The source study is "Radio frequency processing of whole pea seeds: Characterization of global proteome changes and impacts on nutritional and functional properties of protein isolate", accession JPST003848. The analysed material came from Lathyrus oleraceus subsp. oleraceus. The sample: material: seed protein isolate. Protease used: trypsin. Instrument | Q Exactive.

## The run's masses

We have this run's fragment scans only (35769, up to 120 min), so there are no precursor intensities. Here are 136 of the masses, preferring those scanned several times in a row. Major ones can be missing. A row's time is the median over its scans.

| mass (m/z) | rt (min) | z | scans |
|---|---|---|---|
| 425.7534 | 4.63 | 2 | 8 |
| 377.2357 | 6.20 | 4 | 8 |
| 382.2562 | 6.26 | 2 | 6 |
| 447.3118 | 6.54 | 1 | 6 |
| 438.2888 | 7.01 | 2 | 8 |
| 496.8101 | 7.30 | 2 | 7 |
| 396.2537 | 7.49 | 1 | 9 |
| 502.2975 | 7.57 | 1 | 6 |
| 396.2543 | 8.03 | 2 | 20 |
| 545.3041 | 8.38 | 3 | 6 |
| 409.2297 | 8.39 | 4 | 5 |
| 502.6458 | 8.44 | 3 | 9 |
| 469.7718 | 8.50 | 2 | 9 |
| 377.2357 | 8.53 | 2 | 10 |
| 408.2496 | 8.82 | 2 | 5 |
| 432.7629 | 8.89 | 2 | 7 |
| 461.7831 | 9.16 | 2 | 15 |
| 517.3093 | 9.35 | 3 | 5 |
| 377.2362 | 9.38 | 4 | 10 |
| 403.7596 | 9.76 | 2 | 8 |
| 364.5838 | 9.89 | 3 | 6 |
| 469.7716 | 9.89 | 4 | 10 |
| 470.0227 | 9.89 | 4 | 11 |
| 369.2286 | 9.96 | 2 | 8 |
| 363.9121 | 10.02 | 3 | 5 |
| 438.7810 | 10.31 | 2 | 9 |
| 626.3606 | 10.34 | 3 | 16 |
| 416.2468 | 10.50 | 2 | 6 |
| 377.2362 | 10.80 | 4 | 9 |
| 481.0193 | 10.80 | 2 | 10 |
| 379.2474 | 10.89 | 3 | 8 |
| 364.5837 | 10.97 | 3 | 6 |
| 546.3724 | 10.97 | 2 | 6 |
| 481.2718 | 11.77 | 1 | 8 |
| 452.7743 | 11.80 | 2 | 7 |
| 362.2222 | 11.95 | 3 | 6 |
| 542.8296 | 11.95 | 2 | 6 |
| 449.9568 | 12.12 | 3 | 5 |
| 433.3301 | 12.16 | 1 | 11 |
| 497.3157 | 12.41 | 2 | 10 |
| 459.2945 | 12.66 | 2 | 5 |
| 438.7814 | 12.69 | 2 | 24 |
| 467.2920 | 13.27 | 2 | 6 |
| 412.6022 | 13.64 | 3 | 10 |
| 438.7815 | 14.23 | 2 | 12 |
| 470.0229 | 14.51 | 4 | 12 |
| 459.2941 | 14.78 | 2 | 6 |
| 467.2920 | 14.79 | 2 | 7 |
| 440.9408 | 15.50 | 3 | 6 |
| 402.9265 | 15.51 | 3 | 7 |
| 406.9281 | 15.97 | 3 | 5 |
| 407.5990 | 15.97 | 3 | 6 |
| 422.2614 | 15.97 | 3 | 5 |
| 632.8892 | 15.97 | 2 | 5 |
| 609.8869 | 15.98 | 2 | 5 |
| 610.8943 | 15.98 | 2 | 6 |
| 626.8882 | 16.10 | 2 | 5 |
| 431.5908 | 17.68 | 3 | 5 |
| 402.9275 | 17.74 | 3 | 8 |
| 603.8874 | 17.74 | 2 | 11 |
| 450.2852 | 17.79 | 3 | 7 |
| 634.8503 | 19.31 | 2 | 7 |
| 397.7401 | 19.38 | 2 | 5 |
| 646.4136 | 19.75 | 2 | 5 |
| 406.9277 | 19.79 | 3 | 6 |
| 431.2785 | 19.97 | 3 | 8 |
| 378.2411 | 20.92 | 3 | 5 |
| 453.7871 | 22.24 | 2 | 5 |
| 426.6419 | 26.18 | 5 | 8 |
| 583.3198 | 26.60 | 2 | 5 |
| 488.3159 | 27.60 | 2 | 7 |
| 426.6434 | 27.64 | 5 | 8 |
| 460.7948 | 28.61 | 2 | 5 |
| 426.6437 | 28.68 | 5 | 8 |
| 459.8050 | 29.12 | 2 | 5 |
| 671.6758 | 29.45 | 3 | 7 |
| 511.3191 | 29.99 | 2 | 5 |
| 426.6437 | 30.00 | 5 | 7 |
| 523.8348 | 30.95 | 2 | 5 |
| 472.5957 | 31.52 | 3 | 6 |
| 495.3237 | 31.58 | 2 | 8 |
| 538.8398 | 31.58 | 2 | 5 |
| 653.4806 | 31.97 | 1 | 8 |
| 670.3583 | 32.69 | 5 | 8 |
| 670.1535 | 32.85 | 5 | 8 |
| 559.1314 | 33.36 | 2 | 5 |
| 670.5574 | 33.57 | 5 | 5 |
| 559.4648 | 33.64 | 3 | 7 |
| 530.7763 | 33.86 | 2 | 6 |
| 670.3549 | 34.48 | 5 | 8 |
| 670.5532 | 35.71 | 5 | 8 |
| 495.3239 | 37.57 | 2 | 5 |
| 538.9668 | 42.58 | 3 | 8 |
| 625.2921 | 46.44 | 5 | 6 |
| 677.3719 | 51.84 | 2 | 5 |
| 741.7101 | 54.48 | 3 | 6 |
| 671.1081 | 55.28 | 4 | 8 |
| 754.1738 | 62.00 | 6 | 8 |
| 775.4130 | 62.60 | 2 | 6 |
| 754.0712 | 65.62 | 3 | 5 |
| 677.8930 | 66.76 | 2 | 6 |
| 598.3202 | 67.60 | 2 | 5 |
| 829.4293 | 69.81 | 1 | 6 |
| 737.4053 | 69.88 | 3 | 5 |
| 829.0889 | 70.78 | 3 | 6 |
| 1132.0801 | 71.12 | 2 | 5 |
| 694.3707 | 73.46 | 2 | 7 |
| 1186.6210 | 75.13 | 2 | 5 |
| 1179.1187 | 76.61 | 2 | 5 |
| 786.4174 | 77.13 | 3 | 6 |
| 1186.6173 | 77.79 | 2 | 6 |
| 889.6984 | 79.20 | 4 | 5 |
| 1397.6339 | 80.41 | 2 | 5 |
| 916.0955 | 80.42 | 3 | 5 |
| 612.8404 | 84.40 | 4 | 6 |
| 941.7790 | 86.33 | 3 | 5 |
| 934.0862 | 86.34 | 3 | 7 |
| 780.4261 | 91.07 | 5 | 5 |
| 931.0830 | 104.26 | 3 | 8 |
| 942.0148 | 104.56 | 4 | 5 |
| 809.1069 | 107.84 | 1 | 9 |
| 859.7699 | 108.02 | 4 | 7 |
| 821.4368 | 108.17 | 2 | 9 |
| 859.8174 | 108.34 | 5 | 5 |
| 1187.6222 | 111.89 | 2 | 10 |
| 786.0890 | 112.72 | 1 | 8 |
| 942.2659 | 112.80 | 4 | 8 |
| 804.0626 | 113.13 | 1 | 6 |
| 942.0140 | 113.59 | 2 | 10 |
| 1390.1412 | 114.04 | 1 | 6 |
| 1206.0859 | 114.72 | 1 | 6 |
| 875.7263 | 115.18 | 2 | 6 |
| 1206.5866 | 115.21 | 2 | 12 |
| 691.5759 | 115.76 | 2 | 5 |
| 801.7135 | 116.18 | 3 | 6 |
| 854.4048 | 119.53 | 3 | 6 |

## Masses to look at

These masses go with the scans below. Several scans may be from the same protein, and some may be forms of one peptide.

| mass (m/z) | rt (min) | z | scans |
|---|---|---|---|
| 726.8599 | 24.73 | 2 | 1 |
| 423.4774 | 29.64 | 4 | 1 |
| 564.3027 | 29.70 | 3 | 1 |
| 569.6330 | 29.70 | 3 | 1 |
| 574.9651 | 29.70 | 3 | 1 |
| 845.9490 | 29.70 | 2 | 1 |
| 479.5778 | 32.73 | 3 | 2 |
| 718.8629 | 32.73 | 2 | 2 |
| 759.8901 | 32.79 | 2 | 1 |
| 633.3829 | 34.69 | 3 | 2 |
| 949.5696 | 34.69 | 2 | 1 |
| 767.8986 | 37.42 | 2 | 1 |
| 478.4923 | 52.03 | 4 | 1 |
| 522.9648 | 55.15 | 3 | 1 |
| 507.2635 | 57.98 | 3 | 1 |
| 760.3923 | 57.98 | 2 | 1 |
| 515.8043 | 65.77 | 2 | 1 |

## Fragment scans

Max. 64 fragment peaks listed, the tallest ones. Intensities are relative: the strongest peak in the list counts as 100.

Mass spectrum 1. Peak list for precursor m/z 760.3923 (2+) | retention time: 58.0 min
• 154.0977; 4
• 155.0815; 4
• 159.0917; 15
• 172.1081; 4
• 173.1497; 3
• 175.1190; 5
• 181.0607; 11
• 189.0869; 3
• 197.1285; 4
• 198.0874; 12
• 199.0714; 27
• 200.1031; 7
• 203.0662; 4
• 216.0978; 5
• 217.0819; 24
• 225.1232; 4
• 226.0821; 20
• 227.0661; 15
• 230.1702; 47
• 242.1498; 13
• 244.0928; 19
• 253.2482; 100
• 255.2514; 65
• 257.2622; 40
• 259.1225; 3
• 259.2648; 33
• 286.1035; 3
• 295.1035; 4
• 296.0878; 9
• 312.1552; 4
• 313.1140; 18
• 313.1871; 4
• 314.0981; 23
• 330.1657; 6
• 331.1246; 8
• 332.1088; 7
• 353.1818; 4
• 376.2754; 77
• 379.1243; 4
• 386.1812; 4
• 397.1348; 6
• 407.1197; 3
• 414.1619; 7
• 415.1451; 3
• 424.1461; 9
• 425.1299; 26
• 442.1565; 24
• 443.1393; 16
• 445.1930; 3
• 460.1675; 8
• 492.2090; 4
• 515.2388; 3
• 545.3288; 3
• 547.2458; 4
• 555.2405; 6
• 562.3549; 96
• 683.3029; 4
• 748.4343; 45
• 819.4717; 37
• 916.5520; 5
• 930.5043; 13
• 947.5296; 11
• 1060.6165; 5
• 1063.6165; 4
Suggested sequence: QDSELQAWWK[TMT6plex] (0.99)
Protein: Seed linoleate 9S-lipoxygenase-3 (LOX1.3, P09918)
Interpreted peaks: 159.0917 Imm-W, 172.1081 internal QA-CO, 189.0869 internal SE-CO, 199.0714 internal SE-H2O, 200.1031 internal QA, 203.0662 internal DS, 216.0978 a2+, 217.0819 internal SE, 226.0821 b2-H2O+, 227.0661 b2-NH3+, 230.1702 whole tag, 242.1498 internal LQ, 244.0928 b2+, 312.1552 internal SEL-H2O, 313.1140 b3-H2O+, 313.1871 internal LQA, 314.0981 b3-NH3+, 330.1657 internal SEL, 331.1246 b3+, 332.1088 internal DSE, 376.2754 y1+, 386.1812 internal QAW, 442.1565 b4-H2O+, 443.1393 b4-NH3+, 445.1930 internal DSEL, 460.1675 b4+, 545.3288 y2-NH3+, 555.2405 b5-H2O+, 562.3549 y2+, 683.3029 b6-H2O+, 748.4343 y3+, 819.4717 y4+, 930.5043 y5-NH3+, 947.5296 y5+, 1060.6165 y6+

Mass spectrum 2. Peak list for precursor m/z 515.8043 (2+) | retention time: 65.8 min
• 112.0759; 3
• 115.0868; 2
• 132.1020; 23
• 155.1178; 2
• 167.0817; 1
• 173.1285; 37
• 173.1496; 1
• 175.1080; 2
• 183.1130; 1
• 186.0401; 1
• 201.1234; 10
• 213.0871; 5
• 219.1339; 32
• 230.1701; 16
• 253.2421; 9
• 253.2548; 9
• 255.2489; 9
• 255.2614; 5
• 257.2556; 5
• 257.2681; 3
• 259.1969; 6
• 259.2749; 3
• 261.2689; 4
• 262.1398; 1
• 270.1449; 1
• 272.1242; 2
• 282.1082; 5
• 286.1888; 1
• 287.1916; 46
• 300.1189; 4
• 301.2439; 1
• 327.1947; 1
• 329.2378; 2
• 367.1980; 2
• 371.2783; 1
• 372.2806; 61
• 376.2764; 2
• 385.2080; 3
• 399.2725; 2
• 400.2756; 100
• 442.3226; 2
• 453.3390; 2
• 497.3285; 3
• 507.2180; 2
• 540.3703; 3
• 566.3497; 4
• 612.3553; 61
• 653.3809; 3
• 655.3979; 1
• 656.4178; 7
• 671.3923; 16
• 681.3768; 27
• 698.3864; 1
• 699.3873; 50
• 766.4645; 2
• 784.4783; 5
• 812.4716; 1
Suggested sequence: [TMT6plex]-GIPN[Deamidated]SISI (0.99)
Protein: Seed linoleate 9S-lipoxygenase-3 (LOX1.3, P09918) (or a close relative)
Interpreted peaks: 132.1020 y1+, 201.1234 y2-H2O+, 213.0871 internal PN[Deamidated], 219.1339 y2+, 230.1701 whole tag, 259.1969 a1+, 282.1082 internal PN[Deamidated]S-H2O, 287.1916 b1+, 300.1189 internal PN[Deamidated]S, 372.2806 a2+, 400.2756 b2+, 497.3285 b3+, 612.3553 b4+, 671.3923 a5+, 681.3768 b5-H2O+, 699.3873 b5+, 784.4783 a6+, 812.4716 b6+

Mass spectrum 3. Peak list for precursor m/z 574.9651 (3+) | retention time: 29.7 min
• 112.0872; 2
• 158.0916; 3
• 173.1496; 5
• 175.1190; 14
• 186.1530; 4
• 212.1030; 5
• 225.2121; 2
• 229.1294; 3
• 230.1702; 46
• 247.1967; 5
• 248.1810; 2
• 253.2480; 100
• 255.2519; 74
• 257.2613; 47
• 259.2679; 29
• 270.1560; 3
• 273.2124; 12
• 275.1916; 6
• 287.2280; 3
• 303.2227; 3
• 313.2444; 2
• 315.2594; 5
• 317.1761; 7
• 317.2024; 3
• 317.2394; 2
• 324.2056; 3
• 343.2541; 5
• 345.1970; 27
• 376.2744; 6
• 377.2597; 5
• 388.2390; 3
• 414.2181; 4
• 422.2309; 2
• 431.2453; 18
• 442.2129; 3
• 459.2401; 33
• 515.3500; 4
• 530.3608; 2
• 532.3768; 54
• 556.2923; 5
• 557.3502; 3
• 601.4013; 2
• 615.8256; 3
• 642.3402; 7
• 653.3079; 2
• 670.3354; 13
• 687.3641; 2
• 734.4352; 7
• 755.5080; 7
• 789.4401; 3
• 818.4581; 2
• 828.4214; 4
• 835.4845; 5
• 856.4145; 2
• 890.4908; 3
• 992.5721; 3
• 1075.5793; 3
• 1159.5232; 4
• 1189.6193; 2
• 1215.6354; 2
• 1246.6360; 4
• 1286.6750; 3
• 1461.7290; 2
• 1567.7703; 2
Suggested sequence: [TMT6plex]-DNPNW[Dioxidation]TSDK[TMT6plex]R (0.90)
Protein: Seed linoleate 9S-lipoxygenase-3 (LOX1.3, P09918)
Interpreted peaks: 112.0872 Imm-R-NH3, 158.0916 y1-NH3+, 175.1190 y1+, 230.1702 whole tag, 317.2024 a1+, 324.2056 y3++, 345.1970 b1+, 431.2453 a2+, 442.2129 b2-NH3+, 459.2401 b2+, 515.3500 y2-NH3+, 532.3768 y2+, 556.2923 b3+, 642.3402 a4+, 653.3079 b4-NH3+, 670.3354 b4+, 734.4352 y4+, 818.4581 y5-NH3+, 835.4845 y5+, 1246.6360 y8-H2O+

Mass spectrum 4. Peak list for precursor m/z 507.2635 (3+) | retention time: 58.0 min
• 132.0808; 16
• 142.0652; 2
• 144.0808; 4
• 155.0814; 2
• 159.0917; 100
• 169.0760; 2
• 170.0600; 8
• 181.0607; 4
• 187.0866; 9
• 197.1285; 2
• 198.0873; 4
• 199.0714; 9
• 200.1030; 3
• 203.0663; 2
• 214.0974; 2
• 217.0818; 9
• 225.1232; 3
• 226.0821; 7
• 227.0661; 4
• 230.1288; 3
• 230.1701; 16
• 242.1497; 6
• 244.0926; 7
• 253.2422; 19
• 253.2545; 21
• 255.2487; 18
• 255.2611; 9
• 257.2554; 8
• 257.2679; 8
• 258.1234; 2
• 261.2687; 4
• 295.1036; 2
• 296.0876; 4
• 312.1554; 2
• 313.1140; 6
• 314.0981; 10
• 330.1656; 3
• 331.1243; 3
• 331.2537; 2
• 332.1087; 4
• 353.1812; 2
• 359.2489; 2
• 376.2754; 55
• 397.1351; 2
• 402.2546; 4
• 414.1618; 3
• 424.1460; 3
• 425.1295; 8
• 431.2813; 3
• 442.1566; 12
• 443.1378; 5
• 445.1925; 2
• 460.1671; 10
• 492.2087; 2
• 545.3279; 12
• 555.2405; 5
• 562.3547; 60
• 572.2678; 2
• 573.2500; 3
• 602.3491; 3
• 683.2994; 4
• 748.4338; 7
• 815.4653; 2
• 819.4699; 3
The same neutral mass as scan 1, at another charge and at about the same time. Recurring here: that scan's b2+, b3+, b4+, y1+, y2+, y3+ and y4+.
Suggested sequence: QDSELQAWWK[TMT6plex] (0.99)
Protein: Seed linoleate 9S-lipoxygenase-3 (LOX1.3, P09918)
Interpreted peaks: 159.0917 Imm-W, 199.0714 internal SE-H2O, 200.1030 internal QA, 203.0663 internal DS, 217.0818 internal SE, 226.0821 b2-H2O+, 227.0661 b2-NH3+, 230.1288 internal AW-CO, 230.1701 whole tag, 242.1497 internal LQ, 244.0926 b2+, 258.1234 internal AW, 312.1554 internal SEL-H2O, 313.1140 b3-H2O+, 314.0981 b3-NH3+, 330.1656 internal SEL, 331.1243 b3+, 332.1087 internal DSE, 359.2489 y1-NH3+, 376.2754 y1+, 442.1566 b4-H2O+, 443.1378 b4-NH3+, 445.1925 internal DSEL, 460.1671 b4+, 545.3279 y2-NH3+, 555.2405 b5-H2O+, 562.3547 y2+, 573.2500 b5+, 683.2994 b6-H2O+, 748.4338 y3+, 819.4699 y4+

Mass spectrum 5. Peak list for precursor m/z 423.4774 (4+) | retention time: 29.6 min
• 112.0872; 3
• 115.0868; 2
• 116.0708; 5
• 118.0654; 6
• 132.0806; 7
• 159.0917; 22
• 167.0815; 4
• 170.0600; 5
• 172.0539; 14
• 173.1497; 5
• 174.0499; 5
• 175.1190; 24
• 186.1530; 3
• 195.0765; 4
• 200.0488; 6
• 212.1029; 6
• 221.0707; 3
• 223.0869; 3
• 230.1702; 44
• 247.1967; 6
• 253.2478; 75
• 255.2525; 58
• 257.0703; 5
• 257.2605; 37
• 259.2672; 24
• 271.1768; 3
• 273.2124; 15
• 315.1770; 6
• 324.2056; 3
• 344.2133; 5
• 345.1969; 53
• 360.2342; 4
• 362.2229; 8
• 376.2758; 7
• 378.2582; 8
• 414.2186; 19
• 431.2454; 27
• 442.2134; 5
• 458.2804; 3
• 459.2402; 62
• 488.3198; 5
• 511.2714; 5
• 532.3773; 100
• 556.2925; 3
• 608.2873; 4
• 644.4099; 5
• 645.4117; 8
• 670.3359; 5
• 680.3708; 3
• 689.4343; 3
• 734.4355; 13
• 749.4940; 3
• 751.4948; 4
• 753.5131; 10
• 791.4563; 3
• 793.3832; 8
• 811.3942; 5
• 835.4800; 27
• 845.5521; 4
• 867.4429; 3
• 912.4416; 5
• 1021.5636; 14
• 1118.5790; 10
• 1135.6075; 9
Relative to scan 3, this peptide measures about 31.99 Da lighter. Recurring here: scan 3's b2+, b3+, b4+, y1+, y2+, y3++, y4+ and y5+.
Suggested sequence: [TMT6plex]-DNPNWTSDK[TMT6plex]R (0.99)
Protein: Seed linoleate 9S-lipoxygenase-3 (LOX1.3, P09918)
Interpreted peaks: 112.0872 Imm-R-NH3, 159.0917 Imm-W, 175.1190 y1+, 212.1029 internal NP, 230.1702 whole tag, 324.2056 y3++, 345.1969 b1+, 431.2454 a2+, 442.2134 b2-NH3+, 459.2402 b2+, 532.3773 y2+, 556.2925 b3+, 670.3359 b4+, 734.4355 y4+, 835.4800 y5+, 1021.5636 y6+, 1118.5790 y7-NH3+, 1135.6075 y7+

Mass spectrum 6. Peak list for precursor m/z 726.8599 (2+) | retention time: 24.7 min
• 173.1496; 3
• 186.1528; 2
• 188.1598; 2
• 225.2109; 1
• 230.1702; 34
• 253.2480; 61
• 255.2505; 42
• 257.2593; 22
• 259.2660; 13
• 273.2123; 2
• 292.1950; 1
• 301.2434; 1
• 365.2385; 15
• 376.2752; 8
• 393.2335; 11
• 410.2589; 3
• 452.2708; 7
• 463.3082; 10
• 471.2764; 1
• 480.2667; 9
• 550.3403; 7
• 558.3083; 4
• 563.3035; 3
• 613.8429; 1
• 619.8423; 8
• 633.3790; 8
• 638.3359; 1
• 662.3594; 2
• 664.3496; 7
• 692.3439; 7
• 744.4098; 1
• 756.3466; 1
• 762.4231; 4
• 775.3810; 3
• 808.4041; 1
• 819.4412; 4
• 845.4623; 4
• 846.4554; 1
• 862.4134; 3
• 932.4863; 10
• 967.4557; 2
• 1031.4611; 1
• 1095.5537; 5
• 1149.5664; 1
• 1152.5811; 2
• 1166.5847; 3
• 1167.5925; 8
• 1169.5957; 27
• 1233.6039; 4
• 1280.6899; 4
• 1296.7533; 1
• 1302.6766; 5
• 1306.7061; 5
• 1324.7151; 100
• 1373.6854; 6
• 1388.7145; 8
Suggested sequence: [TMT6plex]-YSM[Oxidation]EM[Oxidation]SSK[TMT6plex] (0.90)
Protein: Seed linoleate 9S-lipoxygenase-3 (LOX1.3, P09918)
Interpreted peaks: 230.1702 whole tag, 365.2385 a1+, 376.2752 y1+, 393.2335 b1+, 452.2708 a2+, 463.3082 y2+, 480.2667 b2+, 550.3403 y3+, 563.3035 b3-CH4SO+, 633.3790 y4-CH4SO+, 692.3439 b4-CH4SO+, 756.3466 b4+, 762.4231 y5-CH4SO+, 808.4041 y5-H2O+

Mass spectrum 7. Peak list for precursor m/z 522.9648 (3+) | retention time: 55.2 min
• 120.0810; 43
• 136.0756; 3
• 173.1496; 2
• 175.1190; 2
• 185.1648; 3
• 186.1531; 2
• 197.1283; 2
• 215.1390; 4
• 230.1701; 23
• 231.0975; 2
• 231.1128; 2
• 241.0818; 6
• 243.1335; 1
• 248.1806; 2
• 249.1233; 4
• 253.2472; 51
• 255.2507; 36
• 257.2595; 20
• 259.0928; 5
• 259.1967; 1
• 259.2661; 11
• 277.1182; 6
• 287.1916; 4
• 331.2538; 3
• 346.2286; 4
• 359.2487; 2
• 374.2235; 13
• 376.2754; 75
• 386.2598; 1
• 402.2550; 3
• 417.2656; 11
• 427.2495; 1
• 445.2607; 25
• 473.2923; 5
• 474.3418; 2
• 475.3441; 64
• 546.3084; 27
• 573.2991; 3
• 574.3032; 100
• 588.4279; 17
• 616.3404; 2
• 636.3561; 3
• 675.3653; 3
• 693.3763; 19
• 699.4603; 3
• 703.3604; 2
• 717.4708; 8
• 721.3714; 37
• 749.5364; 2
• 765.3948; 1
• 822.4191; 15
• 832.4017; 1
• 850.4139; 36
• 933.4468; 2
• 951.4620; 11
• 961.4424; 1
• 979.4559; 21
Suggested sequence: [TMT6plex]-GSAEFEELVK[TMT6plex] (0.99)
Protein: Seed linoleate 9S-lipoxygenase-3 (LOX1.3, P09918)
Interpreted peaks: 120.0810 Imm-F, 215.1390 internal EL-CO, 230.1701 whole tag, 231.0975 internal EE-CO, 241.0818 internal EE-H2O, 243.1335 internal EL, 249.1233 internal EF-CO, 259.0928 internal EE, 259.1967 a1+, 277.1182 internal EF, 287.1916 b1+, 346.2286 a2+, 359.2487 y1-NH3+, 374.2235 b2+, 376.2754 y1+, 417.2656 a3+, 427.2495 b3-H2O+, 445.2607 b3+, 475.3441 y2+, 546.3084 a4+, 574.3032 b4+, 588.4279 y3+, 693.3763 a5+, 699.4603 y4-H2O+, 703.3604 b5-H2O+, 717.4708 y4+, 721.3714 b5+, 822.4191 a6+, 832.4017 b6-H2O+, 850.4139 b6+, 951.4620 a7+, 961.4424 b7-H2O+, 979.4559 b7+

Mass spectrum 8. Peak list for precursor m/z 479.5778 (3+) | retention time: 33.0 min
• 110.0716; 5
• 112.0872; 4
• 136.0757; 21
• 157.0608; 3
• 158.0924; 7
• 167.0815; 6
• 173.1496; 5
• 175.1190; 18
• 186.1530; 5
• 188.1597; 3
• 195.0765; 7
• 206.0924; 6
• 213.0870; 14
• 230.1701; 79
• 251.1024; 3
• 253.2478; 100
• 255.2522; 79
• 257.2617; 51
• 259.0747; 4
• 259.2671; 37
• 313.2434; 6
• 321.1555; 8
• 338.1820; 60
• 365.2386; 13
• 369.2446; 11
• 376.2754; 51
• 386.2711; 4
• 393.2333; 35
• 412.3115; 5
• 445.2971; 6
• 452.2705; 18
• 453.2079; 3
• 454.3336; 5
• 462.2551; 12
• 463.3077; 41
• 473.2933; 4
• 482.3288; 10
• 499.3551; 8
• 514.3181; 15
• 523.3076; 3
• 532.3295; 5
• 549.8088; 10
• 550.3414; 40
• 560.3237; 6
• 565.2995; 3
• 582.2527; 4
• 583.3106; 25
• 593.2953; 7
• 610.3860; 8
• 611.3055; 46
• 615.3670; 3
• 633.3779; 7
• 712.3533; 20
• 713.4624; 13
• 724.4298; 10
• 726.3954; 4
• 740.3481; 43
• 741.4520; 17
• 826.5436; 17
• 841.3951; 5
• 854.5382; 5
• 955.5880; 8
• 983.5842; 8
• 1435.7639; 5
Against scan 6, the neutral mass is about 15.99 Da lighter. The peaks in common include that scan's b1+, y1+, y2+ and y3+. Moved by the same mass: scan 6's b4+ to 740.3481.
Suggested sequence: [TMT6plex]-YSMEM[Oxidation]SSK[TMT6plex] (0.99)
Protein: Seed linoleate 9S-lipoxygenase-3 (LOX1.3, P09918)
Interpreted peaks: 136.0757 Imm-Y, 230.1701 whole tag, 365.2386 a1+, 376.2754 y1+, 393.2333 b1+, 445.2971 y2-H2O+, 452.2705 a2+, 462.2551 b2-H2O+, 463.3077 y2+, 532.3295 y3-H2O+, 550.3414 y3+, 583.3106 a3+, 593.2953 b3-H2O+, 611.3055 b3+, 633.3779 y4-CH4SO+, 712.3533 a4+, 740.3481 b4+

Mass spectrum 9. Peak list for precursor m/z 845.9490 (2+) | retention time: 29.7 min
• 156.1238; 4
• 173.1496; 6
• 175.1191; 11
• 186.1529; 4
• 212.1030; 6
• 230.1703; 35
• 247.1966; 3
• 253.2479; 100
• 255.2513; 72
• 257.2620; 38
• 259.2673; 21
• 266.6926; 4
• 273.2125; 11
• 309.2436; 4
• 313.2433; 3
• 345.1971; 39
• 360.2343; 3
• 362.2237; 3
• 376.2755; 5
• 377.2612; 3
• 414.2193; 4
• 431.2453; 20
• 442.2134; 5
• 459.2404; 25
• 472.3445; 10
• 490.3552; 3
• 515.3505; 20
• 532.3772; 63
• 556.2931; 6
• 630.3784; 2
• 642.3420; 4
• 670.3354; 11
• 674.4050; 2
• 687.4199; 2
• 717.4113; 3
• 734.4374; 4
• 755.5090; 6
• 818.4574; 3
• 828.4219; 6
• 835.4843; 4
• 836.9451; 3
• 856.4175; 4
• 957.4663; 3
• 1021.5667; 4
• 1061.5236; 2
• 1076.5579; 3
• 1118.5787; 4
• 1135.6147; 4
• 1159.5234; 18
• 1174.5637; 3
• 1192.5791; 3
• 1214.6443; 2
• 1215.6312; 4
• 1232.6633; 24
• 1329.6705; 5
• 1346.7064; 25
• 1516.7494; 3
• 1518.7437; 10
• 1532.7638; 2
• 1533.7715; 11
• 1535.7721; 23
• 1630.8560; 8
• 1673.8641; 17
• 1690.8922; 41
The same neutral mass as scan 5, in a different charge state and at about the same time. Shared peaks include that scan's b3+, b4+, y1+, y2+, y4+, y5+, y6+ and y7+.
Suggested sequence: [TMT6plex]-DNPNWTSDK[TMT6plex]R (0.99)
Protein: Seed linoleate 9S-lipoxygenase-3 (LOX1.3, P09918)
Interpreted peaks: 175.1191 y1+, 230.1703 whole tag, 345.1971 b1+, 431.2453 a2+, 442.2134 b2-NH3+, 459.2404 b2+, 515.3505 y2-NH3+, 532.3772 y2+, 556.2931 b3+, 630.3784 y3-NH3+, 642.3420 a4+, 670.3354 b4+, 717.4113 y4-NH3+, 734.4374 y4+, 818.4574 y5-NH3+, 828.4219 a5+, 835.4843 y5+, 836.9451 precursor-H2O++, 856.4175 b5+, 957.4663 b6+, 1021.5667 y6+, 1118.5787 y7-NH3+, 1135.6147 y7+, 1159.5234 b8+, 1214.6443 y8-H2O+, 1215.6312 y8-NH3+, 1232.6633 y8+, 1329.6705 y9-NH3+, 1346.7064 y9+, 1690.8922 precursor+

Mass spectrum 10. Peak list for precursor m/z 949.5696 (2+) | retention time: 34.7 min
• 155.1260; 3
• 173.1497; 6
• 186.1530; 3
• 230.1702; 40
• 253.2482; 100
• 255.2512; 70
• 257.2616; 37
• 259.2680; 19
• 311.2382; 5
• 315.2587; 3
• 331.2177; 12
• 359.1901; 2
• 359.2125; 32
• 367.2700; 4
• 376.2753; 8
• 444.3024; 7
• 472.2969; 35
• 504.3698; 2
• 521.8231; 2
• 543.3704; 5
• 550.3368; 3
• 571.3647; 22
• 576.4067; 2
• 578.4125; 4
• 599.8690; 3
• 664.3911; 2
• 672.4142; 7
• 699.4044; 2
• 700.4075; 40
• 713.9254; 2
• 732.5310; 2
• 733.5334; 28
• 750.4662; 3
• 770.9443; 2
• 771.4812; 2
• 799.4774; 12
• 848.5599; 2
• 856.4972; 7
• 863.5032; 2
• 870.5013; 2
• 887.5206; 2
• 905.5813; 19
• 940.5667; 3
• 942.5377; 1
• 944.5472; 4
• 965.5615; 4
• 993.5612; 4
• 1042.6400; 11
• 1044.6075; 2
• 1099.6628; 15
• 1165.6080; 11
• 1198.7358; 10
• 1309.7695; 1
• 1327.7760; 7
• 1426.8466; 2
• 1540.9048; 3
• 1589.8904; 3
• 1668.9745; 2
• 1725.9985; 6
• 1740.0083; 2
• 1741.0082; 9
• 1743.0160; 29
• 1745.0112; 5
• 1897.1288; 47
Suggested sequence: [TMT6plex]-ELVEVGHGDK[TMT6plex]K[TMT6plex] (0.99)
Protein: Seed linoleate 9S-lipoxygenase-3 (LOX1.3, P09918)
Interpreted peaks: 230.1702 whole tag, 331.2177 a1+, 359.2125 b1+, 376.2753 y1+, 444.3024 a2+, 472.2969 b2+, 521.8231 y5++, 543.3704 a3+, 550.3368 y6++, 571.3647 b3+, 599.8690 y7++, 664.3911 y8++, 672.4142 a4+, 700.4075 b4+, 713.9254 y9++, 733.5334 y2+, 771.4812 a5+, 799.4774 b5+, 848.5599 y3+, 856.4972 b6+, 905.5813 y4+, 940.5667 precursor-H2O++, 965.5615 a7+, 993.5612 b7+, 1042.6400 y5+, 1099.6628 y6+, 1165.6080 b9+, 1198.7358 y7+, 1309.7695 y8-H2O+, 1327.7760 y8+, 1426.8466 y9+

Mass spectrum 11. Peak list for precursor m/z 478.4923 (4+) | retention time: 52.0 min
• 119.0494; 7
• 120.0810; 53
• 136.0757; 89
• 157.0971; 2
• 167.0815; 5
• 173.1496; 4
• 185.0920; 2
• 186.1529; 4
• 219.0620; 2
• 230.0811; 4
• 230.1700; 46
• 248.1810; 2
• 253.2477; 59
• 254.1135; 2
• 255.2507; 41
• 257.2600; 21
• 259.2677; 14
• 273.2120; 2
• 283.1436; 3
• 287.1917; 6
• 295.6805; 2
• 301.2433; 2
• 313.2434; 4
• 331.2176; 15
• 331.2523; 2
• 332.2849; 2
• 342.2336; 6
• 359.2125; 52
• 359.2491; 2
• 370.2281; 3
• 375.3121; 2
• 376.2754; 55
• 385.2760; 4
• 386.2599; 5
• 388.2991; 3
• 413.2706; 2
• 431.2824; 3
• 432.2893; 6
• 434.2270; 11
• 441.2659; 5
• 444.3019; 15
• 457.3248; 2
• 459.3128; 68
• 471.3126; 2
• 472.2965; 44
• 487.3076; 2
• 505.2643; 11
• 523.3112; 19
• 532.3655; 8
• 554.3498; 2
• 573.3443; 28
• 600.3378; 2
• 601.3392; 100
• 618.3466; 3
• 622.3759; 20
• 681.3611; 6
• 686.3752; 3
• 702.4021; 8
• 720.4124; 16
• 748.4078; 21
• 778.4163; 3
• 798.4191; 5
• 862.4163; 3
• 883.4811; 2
Suggested sequence: [+229.1629]-GM[+15.9949]AIEDPSSPC[+45.9877]GVK[+229.1629] (0.90)
Protein: Seed linoleate 9S-lipoxygenase-3 (LOX1.3, P09918)
Interpreted peaks: 230.1700 whole tag, 287.1917 b1+, 359.2491 y1-NH3+, 370.2281 b2-CH4SO+, 376.2754 y1+, 434.2270 b2+, 441.2659 b3-CH4SO+, 505.2643 b3+, 532.3655 y3+, 554.3498 b4-CH4SO+, 600.3378 b4-H2O+, 618.3466 b4+, 681.3611 y4+, 778.4163 y5+, 798.4191 b6-CH4SO+, 862.4163 b6+

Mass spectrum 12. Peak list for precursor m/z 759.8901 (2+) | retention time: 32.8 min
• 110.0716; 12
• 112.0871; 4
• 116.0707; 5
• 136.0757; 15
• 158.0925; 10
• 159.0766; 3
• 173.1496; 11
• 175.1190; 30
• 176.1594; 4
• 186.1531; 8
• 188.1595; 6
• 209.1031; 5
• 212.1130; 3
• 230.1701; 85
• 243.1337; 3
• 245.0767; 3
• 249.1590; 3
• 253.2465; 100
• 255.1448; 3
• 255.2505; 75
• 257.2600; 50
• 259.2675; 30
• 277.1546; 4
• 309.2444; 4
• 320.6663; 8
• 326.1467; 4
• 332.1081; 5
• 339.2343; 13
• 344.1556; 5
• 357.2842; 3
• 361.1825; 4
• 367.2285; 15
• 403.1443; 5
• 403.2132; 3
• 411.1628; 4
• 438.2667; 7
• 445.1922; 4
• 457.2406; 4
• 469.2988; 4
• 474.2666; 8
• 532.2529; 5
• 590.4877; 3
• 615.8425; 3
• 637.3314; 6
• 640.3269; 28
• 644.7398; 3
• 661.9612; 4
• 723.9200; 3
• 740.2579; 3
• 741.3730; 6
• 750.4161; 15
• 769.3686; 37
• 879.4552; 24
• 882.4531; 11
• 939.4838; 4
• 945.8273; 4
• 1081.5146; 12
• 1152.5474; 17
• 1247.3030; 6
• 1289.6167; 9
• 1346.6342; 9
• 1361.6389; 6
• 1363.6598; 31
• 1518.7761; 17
Suggested sequence: [TMT6plex]-HASDELYLGER (0.65) / [TMT6plex]-HASDEIYLGER (0.35)
Protein: Seed linoleate 9S-lipoxygenase-3 (LOX1.3, P09918)
Interpreted peaks (first sequence): 110.0716 Imm-H, 112.0871 Imm-R-NH3, 136.0757 Imm-Y, 158.0925 y1-NH3+, 175.1190 y1+, 230.1701 whole tag, 332.1081 internal SDE, 339.2343 a1+, 344.1556 y3-NH3+, 361.1825 y3+, 367.2285 b1+, 403.1443 internal ASDE, 438.2667 b2+, 445.1922 internal SDEL, 457.2406 y4-NH3+, 474.2666 y4+, 532.2529 y9-H2O++, 637.3314 y5+, 640.3269 b4+, 741.3730 a5+, 750.4161 y6+, 769.3686 b5+, 879.4552 y7+, 882.4531 b6+, 1081.5146 y9+, 1152.5474 y10+, 1518.7761 precursor+

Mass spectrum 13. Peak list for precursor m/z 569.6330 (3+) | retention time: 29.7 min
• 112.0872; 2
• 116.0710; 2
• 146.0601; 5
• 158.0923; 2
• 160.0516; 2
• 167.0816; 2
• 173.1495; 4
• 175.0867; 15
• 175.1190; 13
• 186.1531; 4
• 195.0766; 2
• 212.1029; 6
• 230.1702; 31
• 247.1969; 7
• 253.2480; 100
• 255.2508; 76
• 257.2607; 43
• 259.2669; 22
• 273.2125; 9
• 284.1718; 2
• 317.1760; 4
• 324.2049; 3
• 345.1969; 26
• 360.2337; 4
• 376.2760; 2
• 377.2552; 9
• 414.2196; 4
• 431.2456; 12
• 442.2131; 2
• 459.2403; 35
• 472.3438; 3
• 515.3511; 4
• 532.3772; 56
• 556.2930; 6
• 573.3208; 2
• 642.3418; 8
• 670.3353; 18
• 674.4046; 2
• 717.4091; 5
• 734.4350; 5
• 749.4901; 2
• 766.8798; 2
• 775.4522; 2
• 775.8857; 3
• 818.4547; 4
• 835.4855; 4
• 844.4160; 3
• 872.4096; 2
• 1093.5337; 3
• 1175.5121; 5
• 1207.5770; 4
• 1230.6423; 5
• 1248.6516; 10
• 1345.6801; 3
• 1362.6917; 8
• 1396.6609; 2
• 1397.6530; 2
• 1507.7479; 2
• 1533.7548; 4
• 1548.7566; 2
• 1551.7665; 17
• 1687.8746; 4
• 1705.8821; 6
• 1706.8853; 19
Compared with scan 9, the neutral mass is about 15.99 Da heavier. The peaks in common include that scan's b1+, b2+, b3+, b4+, y1+, y2+, y4+ and y5+. Moved by the same mass: scan 9's b5+ to 872.4096, b8+ to 1175.5121, y8+ to 1248.6516, y9+ to 1362.6917.
Suggested sequence: [TMT6plex]-DNPNW[Oxidation]TSDK[TMT6plex]R (0.90)
Protein: Seed linoleate 9S-lipoxygenase-3 (LOX1.3, P09918)
Interpreted peaks: 112.0872 Imm-R-NH3, 158.0923 y1-NH3+, 175.1190 y1+, 230.1702 whole tag, 324.2049 y3++, 345.1969 b1+, 431.2456 a2+, 442.2131 b2-NH3+, 459.2403 b2+, 515.3511 y2-NH3+, 532.3772 y2+, 556.2930 b3+, 642.3418 a4+, 670.3353 b4+, 717.4091 y4-NH3+, 734.4350 y4+, 818.4547 y5-NH3+, 835.4855 y5+, 844.4160 a5+, 872.4096 b5+, 1175.5121 b8+, 1230.6423 y8-H2O+, 1248.6516 y8+, 1345.6801 y9-NH3+, 1362.6917 y9+, 1706.8853 precursor+

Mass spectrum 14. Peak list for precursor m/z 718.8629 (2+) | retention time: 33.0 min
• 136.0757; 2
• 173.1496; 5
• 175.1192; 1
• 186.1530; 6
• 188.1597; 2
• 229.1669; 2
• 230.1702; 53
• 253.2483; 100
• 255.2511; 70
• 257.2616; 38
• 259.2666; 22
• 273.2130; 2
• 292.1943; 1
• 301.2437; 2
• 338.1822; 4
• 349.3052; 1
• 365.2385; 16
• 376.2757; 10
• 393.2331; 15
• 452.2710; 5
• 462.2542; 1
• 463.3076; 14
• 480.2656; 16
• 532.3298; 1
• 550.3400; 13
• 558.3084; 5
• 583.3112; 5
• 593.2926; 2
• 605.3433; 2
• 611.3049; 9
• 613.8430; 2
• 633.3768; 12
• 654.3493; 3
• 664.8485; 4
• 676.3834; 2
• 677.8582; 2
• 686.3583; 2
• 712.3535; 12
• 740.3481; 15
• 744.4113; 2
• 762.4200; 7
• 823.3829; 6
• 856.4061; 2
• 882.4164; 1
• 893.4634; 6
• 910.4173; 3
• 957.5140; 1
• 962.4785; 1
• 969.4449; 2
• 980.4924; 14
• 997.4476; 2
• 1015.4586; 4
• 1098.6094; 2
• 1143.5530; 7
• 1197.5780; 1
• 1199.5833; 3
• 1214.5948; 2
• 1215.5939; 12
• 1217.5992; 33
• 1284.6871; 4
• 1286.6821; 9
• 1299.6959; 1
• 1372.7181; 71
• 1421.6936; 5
Same neutral mass as scan 8, at another charge and at about the same time. Recurring here: that scan's b1+, b3+, b4+, y1+, y2+ and y3+.
Suggested sequence: [TMT6plex]-YSMEM[Oxidation]SSK[TMT6plex] (0.99)
Protein: Seed linoleate 9S-lipoxygenase-3 (LOX1.3, P09918)
Interpreted peaks: 136.0757 Imm-Y, 230.1702 whole tag, 365.2385 a1+, 376.2757 y1+, 393.2331 b1+, 452.2710 a2+, 462.2542 b2-H2O+, 463.3076 y2+, 480.2656 b2+, 532.3298 y3-H2O+, 550.3400 y3+, 583.3112 a3+, 593.2926 b3-H2O+, 611.3049 b3+, 633.3768 y4-CH4SO+, 712.3535 a4+, 740.3481 b4+, 762.4200 y5-CH4SO+, 823.3829 b5-CH4SO+, 893.4634 y6-CH4SO+, 910.4173 b6-CH4SO+, 980.4924 y7-CH4SO+, 997.4476 b7-CH4SO+

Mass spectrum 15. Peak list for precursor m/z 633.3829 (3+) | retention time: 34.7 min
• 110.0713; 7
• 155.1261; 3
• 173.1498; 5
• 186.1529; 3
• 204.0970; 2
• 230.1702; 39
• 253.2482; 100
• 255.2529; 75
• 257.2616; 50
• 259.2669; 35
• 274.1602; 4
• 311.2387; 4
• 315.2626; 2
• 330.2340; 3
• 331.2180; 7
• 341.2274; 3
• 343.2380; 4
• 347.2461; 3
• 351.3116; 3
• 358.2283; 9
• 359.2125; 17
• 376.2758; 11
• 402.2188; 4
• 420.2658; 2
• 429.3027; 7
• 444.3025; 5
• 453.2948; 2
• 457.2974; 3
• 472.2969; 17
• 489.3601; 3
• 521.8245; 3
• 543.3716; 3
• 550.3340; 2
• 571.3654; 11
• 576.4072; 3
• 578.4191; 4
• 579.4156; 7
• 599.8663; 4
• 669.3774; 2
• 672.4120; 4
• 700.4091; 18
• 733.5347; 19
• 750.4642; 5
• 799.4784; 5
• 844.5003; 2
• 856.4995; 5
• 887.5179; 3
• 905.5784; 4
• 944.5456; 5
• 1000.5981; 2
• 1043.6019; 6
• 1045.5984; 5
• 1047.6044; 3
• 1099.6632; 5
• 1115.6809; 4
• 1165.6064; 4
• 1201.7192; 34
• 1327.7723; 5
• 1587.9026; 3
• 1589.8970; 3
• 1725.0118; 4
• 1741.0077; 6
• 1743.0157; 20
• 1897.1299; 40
Same neutral mass as scan 10, at another charge and at about the same time. Shared peaks include scan 10's y1+, y2+, y4+, y5++, y6+, y6++, y7++ and y8+.
Suggested sequence: [TMT6plex]-ELVEVGHGDK[TMT6plex]K[TMT6plex] (0.99)
Protein: Seed linoleate 9S-lipoxygenase-3 (LOX1.3, P09918)
Interpreted peaks: 110.0713 Imm-H, 230.1702 whole tag, 331.2180 a1+, 359.2125 b1+, 376.2758 y1+, 444.3025 a2+, 453.2948 y4++, 472.2969 b2+, 521.8245 y5++, 543.3716 a3+, 550.3340 y6++, 571.3654 b3+, 599.8663 y7++, 672.4120 a4+, 700.4091 b4+, 733.5347 y2+, 799.4784 b5+, 856.4995 b6+, 905.5784 y4+, 1099.6632 y6+, 1165.6064 b9+, 1327.7723 y8+

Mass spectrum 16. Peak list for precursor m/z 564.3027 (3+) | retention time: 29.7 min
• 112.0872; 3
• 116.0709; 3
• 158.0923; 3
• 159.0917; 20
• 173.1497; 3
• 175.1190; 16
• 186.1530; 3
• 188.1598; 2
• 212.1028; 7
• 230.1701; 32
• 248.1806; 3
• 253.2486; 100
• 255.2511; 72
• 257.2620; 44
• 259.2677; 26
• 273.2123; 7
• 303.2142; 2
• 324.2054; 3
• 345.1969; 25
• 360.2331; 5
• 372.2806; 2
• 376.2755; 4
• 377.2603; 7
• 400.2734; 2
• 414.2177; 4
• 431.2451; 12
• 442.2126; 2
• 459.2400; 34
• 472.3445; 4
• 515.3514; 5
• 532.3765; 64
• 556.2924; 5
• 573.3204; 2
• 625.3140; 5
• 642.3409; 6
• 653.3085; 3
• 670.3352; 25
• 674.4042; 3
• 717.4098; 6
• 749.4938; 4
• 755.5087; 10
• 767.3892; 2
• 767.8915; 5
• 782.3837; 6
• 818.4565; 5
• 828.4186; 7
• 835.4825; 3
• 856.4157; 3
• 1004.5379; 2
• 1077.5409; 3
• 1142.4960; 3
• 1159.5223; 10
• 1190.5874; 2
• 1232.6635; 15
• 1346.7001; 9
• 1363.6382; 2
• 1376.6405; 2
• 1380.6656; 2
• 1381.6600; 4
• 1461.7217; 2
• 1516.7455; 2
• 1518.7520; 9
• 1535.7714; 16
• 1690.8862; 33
Same neutral mass as scan 9, at another charge and at about the same time. Recurring here: scan 9's b4+, b5+, b8+, y1+, y2+, y5+, y8+ and y9+.
Suggested sequence: [TMT6plex]-DNPNWTSDK[TMT6plex]R (0.99)
Protein: Seed linoleate 9S-lipoxygenase-3 (LOX1.3, P09918)
Interpreted peaks: 112.0872 Imm-R-NH3, 158.0923 y1-NH3+, 159.0917 Imm-W, 175.1190 y1+, 230.1701 whole tag, 324.2054 y3++, 345.1969 b1+, 431.2451 a2+, 442.2126 b2-NH3+, 459.2400 b2+, 515.3514 y2-NH3+, 532.3765 y2+, 556.2924 b3+, 642.3409 a4+, 653.3085 b4-NH3+, 670.3352 b4+, 717.4098 y4-NH3+, 818.4565 y5-NH3+, 828.4186 a5+, 835.4825 y5+, 856.4157 b5+, 1004.5379 y6-NH3+, 1142.4960 b8-NH3+, 1159.5223 b8+, 1232.6635 y8+, 1346.7001 y9+, 1690.8862 precursor+

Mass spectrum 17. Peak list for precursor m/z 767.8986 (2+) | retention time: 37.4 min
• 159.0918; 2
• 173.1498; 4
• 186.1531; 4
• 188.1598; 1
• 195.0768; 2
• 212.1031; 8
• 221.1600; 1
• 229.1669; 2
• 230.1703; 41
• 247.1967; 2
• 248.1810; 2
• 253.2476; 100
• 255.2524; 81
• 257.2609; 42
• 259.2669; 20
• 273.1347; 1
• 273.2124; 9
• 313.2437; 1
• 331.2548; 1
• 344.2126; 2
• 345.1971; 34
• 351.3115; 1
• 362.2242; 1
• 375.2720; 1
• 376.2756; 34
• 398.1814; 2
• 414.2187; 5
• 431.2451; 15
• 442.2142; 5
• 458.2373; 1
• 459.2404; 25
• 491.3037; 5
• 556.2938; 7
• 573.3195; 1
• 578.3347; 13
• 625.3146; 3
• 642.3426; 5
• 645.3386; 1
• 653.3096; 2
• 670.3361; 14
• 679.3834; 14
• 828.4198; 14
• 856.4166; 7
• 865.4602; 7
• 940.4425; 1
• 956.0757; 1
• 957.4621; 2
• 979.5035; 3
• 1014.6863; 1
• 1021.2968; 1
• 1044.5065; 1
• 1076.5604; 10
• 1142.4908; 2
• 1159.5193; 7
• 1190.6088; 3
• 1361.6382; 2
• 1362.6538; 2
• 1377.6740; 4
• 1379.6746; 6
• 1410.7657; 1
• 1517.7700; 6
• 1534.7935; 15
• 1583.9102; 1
Compared with scan 5, the neutral mass is about 156.10 Da lighter. Shared peaks include scan 5's b1+, b2+, b3+ and b4+. Moved by the same mass: that scan's y2+ to 376.2756 (y1+ here), y4+ to 578.3347 (y3+ here), y5+ to 679.3834 (y4+ here), y6+ to 865.4602 (y5+ here), y7+ to 979.5035 (y6+ here).
Suggested sequence: [TMT6plex]-DNPNWTSDK[TMT6plex] (0.99)
Protein: Seed linoleate 9S-lipoxygenase-3 (LOX1.3, P09918)
Interpreted peaks: 159.0918 Imm-W, 230.1703 whole tag, 345.1971 b1+, 376.2756 y1+, 398.1814 internal PNW, 431.2451 a2+, 442.2142 b2-NH3+, 459.2404 b2+, 491.3037 y2+, 556.2938 b3+, 578.3347 y3+, 642.3426 a4+, 653.3096 b4-NH3+, 670.3361 b4+, 679.3834 y4+, 828.4198 a5+, 856.4166 b5+, 865.4602 y5+, 940.4425 b6-NH3+, 957.4621 b6+, 979.5035 y6+, 1076.5604 y7+, 1142.4908 b8-NH3+, 1159.5193 b8+, 1190.6088 y8+, 1534.7935 precursor+

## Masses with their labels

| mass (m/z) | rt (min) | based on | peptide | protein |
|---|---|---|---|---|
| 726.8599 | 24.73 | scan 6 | [TMT6plex]-YSM[Oxidation]EM[Oxidation]SSK[TMT6plex] | LOX1.3 |
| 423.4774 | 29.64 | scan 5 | [TMT6plex]-DNPNWTSDK[TMT6plex]R | LOX1.3 |
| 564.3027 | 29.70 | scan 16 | [TMT6plex]-DNPNWTSDK[TMT6plex]R | LOX1.3 |
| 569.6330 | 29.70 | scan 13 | [TMT6plex]-DNPNW[Oxidation]TSDK[TMT6plex]R | LOX1.3 |
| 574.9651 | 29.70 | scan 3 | [TMT6plex]-DNPNW[Dioxidation]TSDK[TMT6plex]R | LOX1.3 |
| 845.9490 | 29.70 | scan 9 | [TMT6plex]-DNPNWTSDK[TMT6plex]R | LOX1.3 |
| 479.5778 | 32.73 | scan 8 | [TMT6plex]-YSMEM[Oxidation]SSK[TMT6plex] | LOX1.3 |
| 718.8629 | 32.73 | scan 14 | [TMT6plex]-YSMEM[Oxidation]SSK[TMT6plex] | LOX1.3 |
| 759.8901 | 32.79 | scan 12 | [TMT6plex]-HASDELYLGER (I or L uncertain) | LOX1.3 |
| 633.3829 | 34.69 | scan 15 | [TMT6plex]-ELVEVGHGDK[TMT6plex]K[TMT6plex] | LOX1.3 |
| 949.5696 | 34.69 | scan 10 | [TMT6plex]-ELVEVGHGDK[TMT6plex]K[TMT6plex] | LOX1.3 |
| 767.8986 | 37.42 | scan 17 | [TMT6plex]-DNPNWTSDK[TMT6plex] | LOX1.3 |
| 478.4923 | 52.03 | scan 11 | [+229.1629]-GM[+15.9949]AIEDPSSPC[+45.9877]GVK[+229.1629] | LOX1.3 |
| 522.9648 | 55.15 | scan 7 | [TMT6plex]-GSAEFEELVK[TMT6plex] | LOX1.3 |
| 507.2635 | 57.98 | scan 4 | QDSELQAWWK[TMT6plex] | LOX1.3 |
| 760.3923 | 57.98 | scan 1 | QDSELQAWWK[TMT6plex] | LOX1.3 |
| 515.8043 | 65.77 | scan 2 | [TMT6plex]-GIPN[Deamidated]SISI | LOX1.3 (or a close relative) |

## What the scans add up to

- Scans 1, 2, 3, 4, 5, 6, 7, 8, 9, 10, 11, 12, 13, 14, 15, 16 and 17: 9 peptides of Seed linoleate 9S-lipoxygenase-3 (LOX1.3, P09918). These scans cover residues 585-592, 612-625, 664-684, 742-751, 780-800 and 854-861 of its 861 residues. 1 of the peptides could also come from a close relative.